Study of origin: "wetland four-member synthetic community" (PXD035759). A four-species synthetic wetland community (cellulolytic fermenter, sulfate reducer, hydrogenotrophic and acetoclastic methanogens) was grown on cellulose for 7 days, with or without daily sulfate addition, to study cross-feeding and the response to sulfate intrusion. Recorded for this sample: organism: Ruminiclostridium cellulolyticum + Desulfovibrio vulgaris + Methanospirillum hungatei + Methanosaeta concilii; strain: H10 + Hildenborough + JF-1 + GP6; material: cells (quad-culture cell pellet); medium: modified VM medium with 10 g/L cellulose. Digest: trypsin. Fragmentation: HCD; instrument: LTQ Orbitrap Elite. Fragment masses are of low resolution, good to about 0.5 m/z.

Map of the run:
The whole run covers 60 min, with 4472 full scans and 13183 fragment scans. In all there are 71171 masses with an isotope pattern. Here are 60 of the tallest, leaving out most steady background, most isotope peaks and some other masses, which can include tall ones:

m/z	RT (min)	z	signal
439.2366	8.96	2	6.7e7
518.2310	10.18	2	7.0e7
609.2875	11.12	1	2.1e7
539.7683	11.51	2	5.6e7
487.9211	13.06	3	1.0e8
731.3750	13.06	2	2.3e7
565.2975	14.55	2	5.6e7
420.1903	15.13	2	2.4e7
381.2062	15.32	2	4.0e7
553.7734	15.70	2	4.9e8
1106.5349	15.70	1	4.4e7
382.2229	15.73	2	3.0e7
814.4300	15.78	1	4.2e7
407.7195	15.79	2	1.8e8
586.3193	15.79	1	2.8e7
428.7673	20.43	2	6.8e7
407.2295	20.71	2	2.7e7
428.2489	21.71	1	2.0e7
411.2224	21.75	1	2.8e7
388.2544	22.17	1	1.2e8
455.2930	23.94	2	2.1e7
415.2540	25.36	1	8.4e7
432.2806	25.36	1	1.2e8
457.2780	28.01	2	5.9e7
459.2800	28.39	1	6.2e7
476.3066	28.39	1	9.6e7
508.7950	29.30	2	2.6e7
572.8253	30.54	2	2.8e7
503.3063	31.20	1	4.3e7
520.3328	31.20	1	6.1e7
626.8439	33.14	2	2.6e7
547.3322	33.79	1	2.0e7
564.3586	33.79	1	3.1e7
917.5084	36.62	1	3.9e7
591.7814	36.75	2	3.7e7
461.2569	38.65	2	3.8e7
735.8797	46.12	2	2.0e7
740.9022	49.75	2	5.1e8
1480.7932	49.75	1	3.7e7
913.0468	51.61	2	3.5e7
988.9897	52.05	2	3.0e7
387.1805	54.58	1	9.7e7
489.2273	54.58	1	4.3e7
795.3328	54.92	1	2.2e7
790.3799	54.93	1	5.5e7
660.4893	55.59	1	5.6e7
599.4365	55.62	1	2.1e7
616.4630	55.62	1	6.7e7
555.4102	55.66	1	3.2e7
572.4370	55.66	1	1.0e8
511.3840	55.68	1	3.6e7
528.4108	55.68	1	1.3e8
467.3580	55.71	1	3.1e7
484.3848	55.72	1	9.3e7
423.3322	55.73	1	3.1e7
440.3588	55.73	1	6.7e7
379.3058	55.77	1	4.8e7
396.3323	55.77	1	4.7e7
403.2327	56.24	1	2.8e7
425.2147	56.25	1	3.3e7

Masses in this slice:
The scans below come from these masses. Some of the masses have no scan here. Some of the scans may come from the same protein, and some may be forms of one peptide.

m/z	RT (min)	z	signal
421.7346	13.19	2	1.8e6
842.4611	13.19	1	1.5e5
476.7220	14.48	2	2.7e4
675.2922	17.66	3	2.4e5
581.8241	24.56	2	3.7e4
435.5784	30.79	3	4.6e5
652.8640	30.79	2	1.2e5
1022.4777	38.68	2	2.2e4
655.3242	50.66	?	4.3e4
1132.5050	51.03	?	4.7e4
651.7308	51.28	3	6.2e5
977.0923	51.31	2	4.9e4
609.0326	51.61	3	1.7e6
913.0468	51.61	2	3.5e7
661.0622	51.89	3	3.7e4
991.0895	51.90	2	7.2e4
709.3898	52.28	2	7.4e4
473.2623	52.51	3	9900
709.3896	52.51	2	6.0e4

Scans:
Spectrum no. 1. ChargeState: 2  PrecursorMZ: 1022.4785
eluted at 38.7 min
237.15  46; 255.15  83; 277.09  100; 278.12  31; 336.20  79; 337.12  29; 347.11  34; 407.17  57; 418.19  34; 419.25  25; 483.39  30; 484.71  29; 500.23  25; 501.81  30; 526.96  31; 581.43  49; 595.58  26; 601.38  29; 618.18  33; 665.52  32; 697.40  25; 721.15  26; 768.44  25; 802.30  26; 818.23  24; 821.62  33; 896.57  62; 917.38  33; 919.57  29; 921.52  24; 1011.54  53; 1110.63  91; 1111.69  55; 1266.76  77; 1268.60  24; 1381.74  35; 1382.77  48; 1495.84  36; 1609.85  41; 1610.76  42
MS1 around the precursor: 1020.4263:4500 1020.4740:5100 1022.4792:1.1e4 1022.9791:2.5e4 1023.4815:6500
Ranked matches:
1) YGDVNNDGVVDSIDYATVK: 0.99
From: cellulase (Ccel_0286, B8I593)
Marked peaks:
237.15  46 (unassigned); 255.15  83 (unassigned); 277.09  100 (unassigned); 278.12  31 (unassigned); 336.20  79 (b3); 337.12  29 (unassigned); 347.11  34 (y3); 407.17  57 (unassigned); 418.19  34 (y4); 419.25  25 (unassigned); 483.39  30 (unassigned); 484.71  29 (unassigned); 500.23  25 (unassigned); 501.81  30 (unassigned); 526.96  31 (unassigned); 581.43  49 (y5); 595.58  26 (unassigned); 601.38  29 (unassigned); 618.18  33 (unassigned); 665.52  32 (unassigned); 697.40  25 (unassigned); 721.15  26 (unassigned); 768.44  25 (unassigned); 802.30  26 (unassigned); 818.23  24 (b8-NH3); 821.62  33 (unassigned); 896.57  62 (y8); 917.38  33 (unassigned); 919.57  29 (unassigned); 921.52  24 (unassigned); 1011.54  53 (y9); 1110.63  91 (y10); 1111.69  55 (y10 13C); 1266.76  77 (y12); 1268.60  24 (unassigned); 1381.74  35 (y13); 1382.77  48 (unassigned); 1495.84  36 (y14); 1609.85  41 (y15); 1610.76  42 (y15 13C)

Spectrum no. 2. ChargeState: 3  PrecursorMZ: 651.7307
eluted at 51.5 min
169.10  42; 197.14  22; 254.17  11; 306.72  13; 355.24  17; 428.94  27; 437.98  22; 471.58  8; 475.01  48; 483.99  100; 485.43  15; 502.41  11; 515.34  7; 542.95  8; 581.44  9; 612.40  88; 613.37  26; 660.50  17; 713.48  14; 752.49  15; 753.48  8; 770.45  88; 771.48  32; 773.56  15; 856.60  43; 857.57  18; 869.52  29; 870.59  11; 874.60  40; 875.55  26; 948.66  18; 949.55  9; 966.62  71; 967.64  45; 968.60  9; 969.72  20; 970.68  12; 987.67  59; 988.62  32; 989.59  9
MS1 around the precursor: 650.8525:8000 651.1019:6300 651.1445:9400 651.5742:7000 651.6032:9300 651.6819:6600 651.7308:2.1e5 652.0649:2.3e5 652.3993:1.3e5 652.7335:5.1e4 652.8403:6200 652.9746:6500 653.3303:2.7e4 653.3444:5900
Ranked matches:
1) KFLLGTITLPVGTPPITGK: 0.99
From: cellulase (Ccel_0286, B8I593)
Marked peaks:
169.10  42 (unassigned); 197.14  22 (unassigned); 254.17  11 (unassigned); 306.72  13 (y6(2+)); 355.24  17 (unassigned); 428.94  27 (unassigned); 437.98  22 (b8(2+)); 471.58  8 (unassigned); 475.01  48 (y10-H2O(2+)); 483.99  100 (y10(2+)); 485.43  15 (b9-H2O(2+) or b4-NH3); 502.41  11 (b4); 515.34  7 (y5); 542.95  8 (b10(2+)); 581.44  9 (unassigned); 612.40  88 (y6); 613.37  26 (y6 13C); 660.50  17 (b6); 713.48  14 (y7); 752.49  15 (y8-H2O); 753.48  8 (unassigned); 770.45  88 (y8); 771.48  32 (y8 13C); 773.56  15 (b7); 856.60  43 (b8-H2O); 857.57  18 (unassigned); 869.52  29 (y9); 870.59  11 (y9 13C); 874.60  40 (b8); 875.55  26 (unassigned); 948.66  18 (unassigned); 949.55  9 (unassigned); 966.62  71 (y10); 967.64  45 (y10 13C); 968.60  9 (unassigned); 969.72  20 (unassigned); 970.68  12 (unassigned); 987.67  59 (b9); 988.62  32 (b9 13C); 989.59  9 (unassigned)

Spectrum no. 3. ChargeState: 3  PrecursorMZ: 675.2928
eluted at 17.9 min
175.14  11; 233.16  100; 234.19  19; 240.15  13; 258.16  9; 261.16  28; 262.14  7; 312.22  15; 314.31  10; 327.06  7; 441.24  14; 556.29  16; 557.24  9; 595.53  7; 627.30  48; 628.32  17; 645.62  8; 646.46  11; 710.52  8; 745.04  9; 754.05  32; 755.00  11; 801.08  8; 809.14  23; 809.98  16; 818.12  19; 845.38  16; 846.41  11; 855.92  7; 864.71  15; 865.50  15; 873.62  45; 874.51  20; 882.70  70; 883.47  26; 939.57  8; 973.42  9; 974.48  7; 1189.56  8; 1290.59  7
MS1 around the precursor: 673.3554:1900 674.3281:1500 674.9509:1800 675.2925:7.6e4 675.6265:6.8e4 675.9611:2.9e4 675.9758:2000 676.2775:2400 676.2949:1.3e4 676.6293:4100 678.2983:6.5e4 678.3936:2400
Ranked matches: unassigned

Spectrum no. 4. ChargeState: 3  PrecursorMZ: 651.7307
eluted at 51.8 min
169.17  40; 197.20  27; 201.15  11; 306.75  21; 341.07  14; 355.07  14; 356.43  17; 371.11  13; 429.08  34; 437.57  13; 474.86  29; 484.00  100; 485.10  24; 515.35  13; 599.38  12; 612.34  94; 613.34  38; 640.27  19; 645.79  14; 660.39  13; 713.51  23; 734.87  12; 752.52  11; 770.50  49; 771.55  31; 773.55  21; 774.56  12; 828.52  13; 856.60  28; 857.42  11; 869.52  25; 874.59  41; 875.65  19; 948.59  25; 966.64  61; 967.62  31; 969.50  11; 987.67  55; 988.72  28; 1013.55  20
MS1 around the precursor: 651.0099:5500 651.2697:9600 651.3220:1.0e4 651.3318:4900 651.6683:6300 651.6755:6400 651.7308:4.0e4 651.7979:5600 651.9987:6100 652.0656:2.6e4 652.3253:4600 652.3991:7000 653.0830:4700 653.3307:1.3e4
Same precursor as scan 2 and at about the same time. Shared peaks include that scan's y5, y6, y6(2+), y7, y8, y9, y10 and y10(2+).
Ranked matches:
1) KFLLGTITLPVGTPPITGK: 0.99
From: cellulase (Ccel_0286, B8I593)
Marked peaks:
169.17  40 (unassigned); 197.20  27 (unassigned); 201.15  11 (unassigned); 306.75  21 (y6(2+)); 341.07  14 (unassigned); 355.07  14 (unassigned); 356.43  17 (unassigned); 371.11  13 (unassigned); 429.08  34 (unassigned); 437.57  13 (unassigned); 474.86  29 (y10-H2O(2+)); 484.00  100 (y10(2+)); 485.10  24 (unassigned); 515.35  13 (y5); 599.38  12 (unassigned); 612.34  94 (y6); 613.34  38 (y6 13C); 640.27  19 (unassigned); 645.79  14 (precursor-H2O(3+)); 660.39  13 (b6); 713.51  23 (y7); 734.87  12 (unassigned); 752.52  11 (y8-H2O); 770.50  49 (y8); 771.55  31 (y8 13C); 773.55  21 (b7); 774.56  12 (b7 13C); 828.52  13 (unassigned); 856.60  28 (b8-H2O); 857.42  11 (b8-H2O 13C); 869.52  25 (y9); 874.59  41 (b8); 875.65  19 (unassigned); 948.59  25 (y10-H2O); 966.64  61 (y10); 967.62  31 (y10 13C); 969.50  11 (unassigned); 987.67  55 (b9); 988.72  28 (b9 13C); 1013.55  20 (unassigned)

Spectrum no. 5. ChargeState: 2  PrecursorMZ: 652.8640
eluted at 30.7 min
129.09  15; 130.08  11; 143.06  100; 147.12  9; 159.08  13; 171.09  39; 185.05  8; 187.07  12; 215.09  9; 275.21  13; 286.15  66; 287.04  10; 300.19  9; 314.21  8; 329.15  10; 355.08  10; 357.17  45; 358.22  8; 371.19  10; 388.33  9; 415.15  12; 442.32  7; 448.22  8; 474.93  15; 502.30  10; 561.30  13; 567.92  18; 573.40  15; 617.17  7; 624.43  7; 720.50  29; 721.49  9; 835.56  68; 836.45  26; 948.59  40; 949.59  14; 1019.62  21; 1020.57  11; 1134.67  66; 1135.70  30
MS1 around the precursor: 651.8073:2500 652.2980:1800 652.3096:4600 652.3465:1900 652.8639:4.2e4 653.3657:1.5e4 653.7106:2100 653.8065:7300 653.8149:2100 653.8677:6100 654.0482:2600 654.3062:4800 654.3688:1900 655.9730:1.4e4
Ranked matches:
1) AVDAIDFANLKK: 0.99
From: cellulase (Ccel_0286, B8I593)
Marked peaks:
129.09  15 (y1-H2O); 130.08  11 (unassigned); 143.06  100 (a2); 147.12  9 (y1); 159.08  13 (unassigned); 171.09  39 (b2); 185.05  8 (unassigned); 187.07  12 (unassigned); 215.09  9 (unassigned); 275.21  13 (y2); 286.15  66 (b3); 287.04  10 (unassigned); 300.19  9 (unassigned); 314.21  8 (unassigned); 329.15  10 (a4); 355.08  10 (unassigned); 357.17  45 (b4); 358.22  8 (b4 13C); 371.19  10 (y3-NH3); 388.33  9 (y3); 415.15  12 (unassigned); 442.32  7 (a5); 448.22  8 (unassigned); 474.93  15 (y8(2+)); 502.30  10 (y4); 561.30  13 (unassigned); 567.92  18 (y10(2+)); 573.40  15 (y5); 617.17  7 (y11(2+)); 624.43  7 (unassigned); 720.50  29 (y6); 721.49  9 (y6 13C); 835.56  68 (y7); 836.45  26 (y7 13C); 948.59  40 (y8); 949.59  14 (y8 13C); 1019.62  21 (y9); 1020.57  11 (y9 13C); 1134.67  66 (y10); 1135.70  30 (y10 13C)

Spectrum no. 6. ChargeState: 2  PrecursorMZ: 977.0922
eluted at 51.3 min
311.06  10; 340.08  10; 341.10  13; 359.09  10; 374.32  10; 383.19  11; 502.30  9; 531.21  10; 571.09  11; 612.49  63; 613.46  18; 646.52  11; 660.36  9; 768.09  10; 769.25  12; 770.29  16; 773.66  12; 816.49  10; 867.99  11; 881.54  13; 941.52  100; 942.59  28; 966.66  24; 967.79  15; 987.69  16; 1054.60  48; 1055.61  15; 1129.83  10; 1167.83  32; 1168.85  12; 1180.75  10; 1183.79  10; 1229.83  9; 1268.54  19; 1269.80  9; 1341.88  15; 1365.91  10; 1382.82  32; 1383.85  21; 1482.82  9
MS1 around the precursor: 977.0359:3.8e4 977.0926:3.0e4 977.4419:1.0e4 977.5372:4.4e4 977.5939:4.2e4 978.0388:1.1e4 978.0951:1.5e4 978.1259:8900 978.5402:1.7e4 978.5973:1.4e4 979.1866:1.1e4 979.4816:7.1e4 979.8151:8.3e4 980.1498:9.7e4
The same neutral mass as scan 2, in a different charge state and at about the same time. Recurring here: scan 2's b4, b6, b7, b9, y6 and y10.
Ranked matches:
1) KFLLGTITLPVGTPPITGK: 0.90
From: cellulase (Ccel_0286, B8I593)
Marked peaks:
311.06  10 (unassigned); 340.08  10 (unassigned); 341.10  13 (unassigned); 359.09  10 (unassigned); 374.32  10 (unassigned); 383.19  11 (unassigned); 502.30  9 (b4); 531.21  10 (unassigned); 571.09  11 (unassigned); 612.49  63 (y6); 613.46  18 (y6 13C); 646.52  11 (unassigned); 660.36  9 (b6); 768.09  10 (unassigned); 769.25  12 (unassigned); 770.29  16 (unassigned); 773.66  12 (b7); 816.49  10 (unassigned); 867.99  11 (unassigned); 881.54  13 (unassigned); 941.52  100 (unassigned); 942.59  28 (unassigned); 966.66  24 (y10); 967.79  15 (y10 13C); 987.69  16 (b9); 1054.60  48 (unassigned); 1055.61  15 (unassigned); 1129.83  10 (unassigned); 1167.83  32 (unassigned); 1168.85  12 (unassigned); 1180.75  10 (y12); 1183.79  10 (b11); 1229.83  9 (unassigned); 1268.54  19 (unassigned); 1269.80  9 (unassigned); 1341.88  15 (b13); 1365.91  10 (unassigned); 1382.82  32 (unassigned); 1383.85  21 (unassigned); 1482.82  9 (unassigned)

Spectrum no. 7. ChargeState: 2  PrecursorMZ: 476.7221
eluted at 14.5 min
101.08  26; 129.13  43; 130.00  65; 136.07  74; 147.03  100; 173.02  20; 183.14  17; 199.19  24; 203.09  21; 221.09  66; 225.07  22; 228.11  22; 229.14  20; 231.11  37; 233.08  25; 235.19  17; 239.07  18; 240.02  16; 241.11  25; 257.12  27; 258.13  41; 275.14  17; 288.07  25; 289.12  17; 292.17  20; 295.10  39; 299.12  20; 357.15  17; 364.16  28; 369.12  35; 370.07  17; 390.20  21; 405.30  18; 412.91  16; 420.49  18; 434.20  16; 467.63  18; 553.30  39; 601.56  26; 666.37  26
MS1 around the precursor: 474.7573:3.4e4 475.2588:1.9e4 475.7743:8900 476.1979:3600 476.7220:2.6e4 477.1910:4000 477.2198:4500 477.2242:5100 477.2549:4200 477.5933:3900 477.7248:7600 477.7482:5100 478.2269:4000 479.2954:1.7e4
Ranked matches: unassigned

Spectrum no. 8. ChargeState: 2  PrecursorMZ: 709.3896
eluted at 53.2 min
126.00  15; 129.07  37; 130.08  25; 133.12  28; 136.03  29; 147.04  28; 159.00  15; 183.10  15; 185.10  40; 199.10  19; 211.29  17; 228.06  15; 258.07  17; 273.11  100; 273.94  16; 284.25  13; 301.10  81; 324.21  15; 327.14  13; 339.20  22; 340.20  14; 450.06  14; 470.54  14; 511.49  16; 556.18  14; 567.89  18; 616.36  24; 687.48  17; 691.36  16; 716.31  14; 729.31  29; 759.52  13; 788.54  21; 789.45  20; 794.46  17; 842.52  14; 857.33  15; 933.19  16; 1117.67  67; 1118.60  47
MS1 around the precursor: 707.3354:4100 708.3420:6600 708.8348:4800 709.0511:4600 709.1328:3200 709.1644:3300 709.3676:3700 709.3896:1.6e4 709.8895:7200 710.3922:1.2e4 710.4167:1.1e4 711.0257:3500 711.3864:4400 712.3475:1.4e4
Ranked matches:
1) HYPLLYEIIEK: 0.90
From: Thioesterase superfamily protein (Ccel_1462, B8I1Z0)
Marked peaks:
126.00  15 (unassigned); 129.07  37 (y1-H2O); 130.08  25 (unassigned); 133.12  28 (unassigned); 136.03  29 (Imm-Y); 147.04  28 (y1); 159.00  15 (unassigned); 183.10  15 (unassigned); 185.10  40 (unassigned); 199.10  19 (unassigned); 211.29  17 (unassigned); 228.06  15 (unassigned); 258.07  17 (y2-H2O); 273.11  100 (a2); 273.94  16 (unassigned); 284.25  13 (unassigned); 301.10  81 (b2); 324.21  15 (unassigned); 327.14  13 (unassigned); 339.20  22 (unassigned); 340.20  14 (unassigned); 450.06  14 (unassigned); 470.54  14 (unassigned); 511.49  16 (unassigned); 556.18  14 (unassigned); 567.89  18 (unassigned); 616.36  24 (unassigned); 687.48  17 (unassigned); 691.36  16 (unassigned); 716.31  14 (unassigned); 729.31  29 (unassigned); 759.52  13 (unassigned); 788.54  21 (unassigned); 789.45  20 (unassigned); 794.46  17 (y6); 842.52  14 (unassigned); 857.33  15 (unassigned); 933.19  16 (unassigned); 1117.67  67 (y9); 1118.60  47 (y9 13C)

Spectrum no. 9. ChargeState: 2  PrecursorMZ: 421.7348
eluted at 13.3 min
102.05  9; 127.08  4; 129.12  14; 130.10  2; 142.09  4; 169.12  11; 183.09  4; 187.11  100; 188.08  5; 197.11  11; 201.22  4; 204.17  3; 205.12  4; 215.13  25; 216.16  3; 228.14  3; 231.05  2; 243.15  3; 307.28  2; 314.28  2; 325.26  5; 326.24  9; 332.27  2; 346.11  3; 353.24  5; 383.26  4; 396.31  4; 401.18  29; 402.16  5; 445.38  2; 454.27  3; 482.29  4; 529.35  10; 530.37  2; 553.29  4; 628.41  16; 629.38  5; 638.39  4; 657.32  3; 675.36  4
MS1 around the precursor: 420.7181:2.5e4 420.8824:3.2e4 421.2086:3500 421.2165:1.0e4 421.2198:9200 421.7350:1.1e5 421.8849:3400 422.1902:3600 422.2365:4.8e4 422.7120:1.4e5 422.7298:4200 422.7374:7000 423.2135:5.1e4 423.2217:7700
Ranked matches:
1) DVVKPVEG: 0.99
From: Preprotein translocase, YajC subunit (Ccel_0531, B8I6M1)
Marked peaks:
102.05  9 (unassigned); 127.08  4 (unassigned); 129.12  14 (unassigned); 130.10  2 (unassigned); 142.09  4 (unassigned); 169.12  11 (unassigned); 183.09  4 (unassigned); 187.11  100 (a2); 188.08  5 (unassigned); 197.11  11 (b2-H2O); 201.22  4 (unassigned); 204.17  3 (unassigned); 205.12  4 (y2); 215.13  25 (b2); 216.16  3 (unassigned); 228.14  3 (unassigned); 231.05  2 (unassigned); 243.15  3 (unassigned); 307.28  2 (unassigned); 314.28  2 (b3); 325.26  5 (unassigned); 326.24  9 (unassigned); 332.27  2 (unassigned); 346.11  3 (unassigned); 353.24  5 (unassigned); 383.26  4 (y4-H2O); 396.31  4 (unassigned); 401.18  29 (y4); 402.16  5 (y4 13C); 445.38  2 (unassigned); 454.27  3 (unassigned); 482.29  4 (unassigned); 529.35  10 (y5); 530.37  2 (y5 13C); 553.29  4 (unassigned); 628.41  16 (y6); 629.38  5 (y6 13C); 638.39  4 (b6); 657.32  3 (unassigned); 675.36  4 (unassigned)

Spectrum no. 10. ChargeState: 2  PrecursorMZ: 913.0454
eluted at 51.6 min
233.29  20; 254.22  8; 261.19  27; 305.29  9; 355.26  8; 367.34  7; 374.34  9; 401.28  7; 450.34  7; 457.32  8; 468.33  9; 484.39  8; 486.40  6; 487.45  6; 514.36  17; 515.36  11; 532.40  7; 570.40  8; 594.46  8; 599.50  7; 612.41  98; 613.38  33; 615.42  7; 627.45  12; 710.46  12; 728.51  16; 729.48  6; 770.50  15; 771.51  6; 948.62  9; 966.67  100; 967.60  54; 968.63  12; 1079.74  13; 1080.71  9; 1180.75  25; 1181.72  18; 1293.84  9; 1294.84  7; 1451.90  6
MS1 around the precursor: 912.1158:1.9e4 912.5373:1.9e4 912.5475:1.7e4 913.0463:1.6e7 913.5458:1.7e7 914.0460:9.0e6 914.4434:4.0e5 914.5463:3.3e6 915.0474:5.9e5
Against scan 6, the neutral mass is about 128.09 Da lighter. The peaks in common include scan 6's y6, y10 and y12. Moved by the same mass: scan 6's b4 to 374.34 (b3 here), b6 to 532.40 (b5 here).
Ranked matches:
1) FLLGTITLPVGTPPITGK: 0.99
From: cellulase (Ccel_0286, B8I593)
Marked peaks:
233.29  20 (a2); 254.22  8 (unassigned); 261.19  27 (b2); 305.29  9 (y3); 355.26  8 (unassigned); 367.34  7 (unassigned); 374.34  9 (b3); 401.28  7 (y4-NH3); 450.34  7 (unassigned); 457.32  8 (unassigned); 468.33  9 (unassigned); 484.39  8 (unassigned); 486.40  6 (unassigned); 487.45  6 (unassigned); 514.36  17 (b5-H2O); 515.36  11 (y5); 532.40  7 (b5); 570.40  8 (unassigned); 594.46  8 (y6-H2O); 599.50  7 (unassigned); 612.41  98 (y6); 613.38  33 (y6 13C); 615.42  7 (unassigned); 627.45  12 (b6-H2O); 710.46  12 (unassigned); 728.51  16 (b7-H2O); 729.48  6 (unassigned); 770.50  15 (y8); 771.51  6 (y8 13C); 948.62  9 (y10-H2O); 966.67  100 (y10); 967.60  54 (y10 13C); 968.63  12 (unassigned); 1079.74  13 (y11); 1080.71  9 (y11 13C); 1180.75  25 (y12); 1181.72  18 (y12 13C); 1293.84  9 (y13); 1294.84  7 (y13 13C); 1451.90  6 (y15)

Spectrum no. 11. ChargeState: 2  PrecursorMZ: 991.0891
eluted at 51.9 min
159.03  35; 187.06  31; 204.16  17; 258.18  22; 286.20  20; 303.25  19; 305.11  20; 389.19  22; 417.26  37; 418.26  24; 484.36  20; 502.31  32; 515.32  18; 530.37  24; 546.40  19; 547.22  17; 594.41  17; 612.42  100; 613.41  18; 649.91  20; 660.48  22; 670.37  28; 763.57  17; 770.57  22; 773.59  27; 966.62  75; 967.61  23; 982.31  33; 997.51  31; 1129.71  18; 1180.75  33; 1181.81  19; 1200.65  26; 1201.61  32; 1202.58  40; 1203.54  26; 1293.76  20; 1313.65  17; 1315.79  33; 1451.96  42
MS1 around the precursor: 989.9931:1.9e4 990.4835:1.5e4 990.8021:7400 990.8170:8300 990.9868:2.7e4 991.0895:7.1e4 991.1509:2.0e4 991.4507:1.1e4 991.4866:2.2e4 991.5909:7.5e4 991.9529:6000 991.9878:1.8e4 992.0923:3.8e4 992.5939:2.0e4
Against scan 2, the neutral mass is about 27.99 Da heavier. The peaks in common include that scan's y5, y6, y8 and y10. Shifted by that mass: scan 2's b4 to 530.37.
Ranked matches:
1) [+27.9949]-KFLLGTITLPVGTPPITGK: 0.85
From: cellulase (Ccel_0286, B8I593)
Marked peaks:
159.03  35 (unassigned); 187.06  31 (unassigned); 204.16  17 (y2); 258.18  22 (unassigned); 286.20  20 (b2-H2O); 303.25  19 (unassigned); 305.11  20 (y3); 389.19  22 (a3); 417.26  37 (b3); 418.26  24 (y4); 484.36  20 (unassigned); 502.31  32 (a4); 515.32  18 (y5); 530.37  24 (b4); 546.40  19 (unassigned); 547.22  17 (unassigned); 594.41  17 (y6-H2O); 612.42  100 (y6); 613.41  18 (y6 13C); 649.91  20 (unassigned); 660.48  22 (a6); 670.37  28 (b6-H2O); 763.57  17 (unassigned); 770.57  22 (y8); 773.59  27 (a7 or b15-H2O(2+)); 966.62  75 (y10); 967.61  23 (y10 13C); 982.31  33 (precursor-H2O(2+)); 997.51  31 (unassigned); 1129.71  18 (unassigned); 1180.75  33 (y12); 1181.81  19 (y12 13C); 1200.65  26 (unassigned); 1201.61  32 (unassigned); 1202.58  40 (unassigned); 1203.54  26 (unassigned); 1293.76  20 (y13); 1313.65  17 (unassigned); 1315.79  33 (unassigned); 1451.96  42 (y15)

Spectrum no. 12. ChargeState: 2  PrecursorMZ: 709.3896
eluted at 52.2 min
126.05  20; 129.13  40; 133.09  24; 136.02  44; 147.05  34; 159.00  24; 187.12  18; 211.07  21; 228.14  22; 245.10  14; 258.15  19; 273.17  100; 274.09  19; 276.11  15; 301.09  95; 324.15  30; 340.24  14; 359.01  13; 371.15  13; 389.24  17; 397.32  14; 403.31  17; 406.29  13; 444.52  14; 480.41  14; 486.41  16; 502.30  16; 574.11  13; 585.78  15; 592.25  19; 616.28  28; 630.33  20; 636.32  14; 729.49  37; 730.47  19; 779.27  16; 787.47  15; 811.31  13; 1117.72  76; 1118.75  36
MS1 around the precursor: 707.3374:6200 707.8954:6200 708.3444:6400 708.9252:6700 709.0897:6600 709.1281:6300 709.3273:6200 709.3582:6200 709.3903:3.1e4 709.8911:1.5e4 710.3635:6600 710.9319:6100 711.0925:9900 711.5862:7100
Same precursor as scan 8. Shared peaks include scan 8's b2, y1 and y9.
Ranked matches:
1) HYPLLYEIIEK: 0.99
From: Thioesterase superfamily protein (Ccel_1462, B8I1Z0)
Marked peaks:
126.05  20 (unassigned); 129.13  40 (y1-H2O); 133.09  24 (unassigned); 136.02  44 (Imm-Y); 147.05  34 (y1); 159.00  24 (unassigned); 187.12  18 (unassigned); 211.07  21 (unassigned); 228.14  22 (unassigned); 245.10  14 (unassigned); 258.15  19 (y2-H2O); 273.17  100 (a2); 274.09  19 (unassigned); 276.11  15 (y2); 301.09  95 (b2); 324.15  30 (unassigned); 340.24  14 (unassigned); 359.01  13 (unassigned); 371.15  13 (y3-H2O); 389.24  17 (y3); 397.32  14 (unassigned); 403.31  17 (unassigned); 406.29  13 (unassigned); 444.52  14 (unassigned); 480.41  14 (unassigned); 486.41  16 (unassigned); 502.30  16 (y4); 574.11  13 (unassigned); 585.78  15 (unassigned); 592.25  19 (unassigned); 616.28  28 (unassigned); 630.33  20 (unassigned); 636.32  14 (b10(2+)); 729.49  37 (unassigned); 730.47  19 (unassigned); 779.27  16 (unassigned); 787.47  15 (b6); 811.31  13 (unassigned); 1117.72  76 (y9); 1118.75  36 (y9 13C)

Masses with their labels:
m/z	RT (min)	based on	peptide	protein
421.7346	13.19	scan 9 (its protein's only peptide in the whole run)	DVVKPVEG	Preprotein translocase, YajC subunit (B8I6M1) (rests on one peptide)
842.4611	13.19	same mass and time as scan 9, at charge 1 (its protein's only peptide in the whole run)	DVVKPVEG	Preprotein translocase, YajC subunit (B8I6M1) (rests on one peptide)
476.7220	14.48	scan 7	unassigned	-
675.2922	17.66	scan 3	unassigned	-
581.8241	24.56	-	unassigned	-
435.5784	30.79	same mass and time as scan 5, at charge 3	AVDAIDFANLKK	cellulase (B8I593)
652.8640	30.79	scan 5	AVDAIDFANLKK	cellulase (B8I593)
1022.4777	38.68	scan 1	YGDVNNDGVVDSIDYATVK	cellulase (B8I593)
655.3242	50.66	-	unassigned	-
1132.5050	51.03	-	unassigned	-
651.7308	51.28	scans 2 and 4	KFLLGTITLPVGTPPITGK	cellulase (B8I593)
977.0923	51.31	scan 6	KFLLGTITLPVGTPPITGK	cellulase (B8I593)
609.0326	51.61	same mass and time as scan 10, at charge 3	FLLGTITLPVGTPPITGK	cellulase (B8I593)
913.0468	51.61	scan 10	FLLGTITLPVGTPPITGK	cellulase (B8I593)
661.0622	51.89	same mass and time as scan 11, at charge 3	[+27.9949]-KFLLGTITLPVGTPPITGK	cellulase (B8I593)
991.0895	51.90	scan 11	[+27.9949]-KFLLGTITLPVGTPPITGK	cellulase (B8I593)
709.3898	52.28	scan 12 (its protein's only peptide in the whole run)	HYPLLYEIIEK	Thioesterase superfamily protein (B8I1Z0) (rests on one peptide)
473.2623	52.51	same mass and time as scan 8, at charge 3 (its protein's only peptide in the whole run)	HYPLLYEIIEK	Thioesterase superfamily protein (B8I1Z0) (rests on one peptide)
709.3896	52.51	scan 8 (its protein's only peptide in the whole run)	HYPLLYEIIEK	Thioesterase superfamily protein (B8I1Z0) (rests on one peptide)

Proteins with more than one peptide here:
- Scans 1, 2, 4, 5, 6, 10 and 11: 4 peptides of cellulase (Ccel_0286, B8I593). These scans cover residues 36-54 and 76-105 of its 308 residues.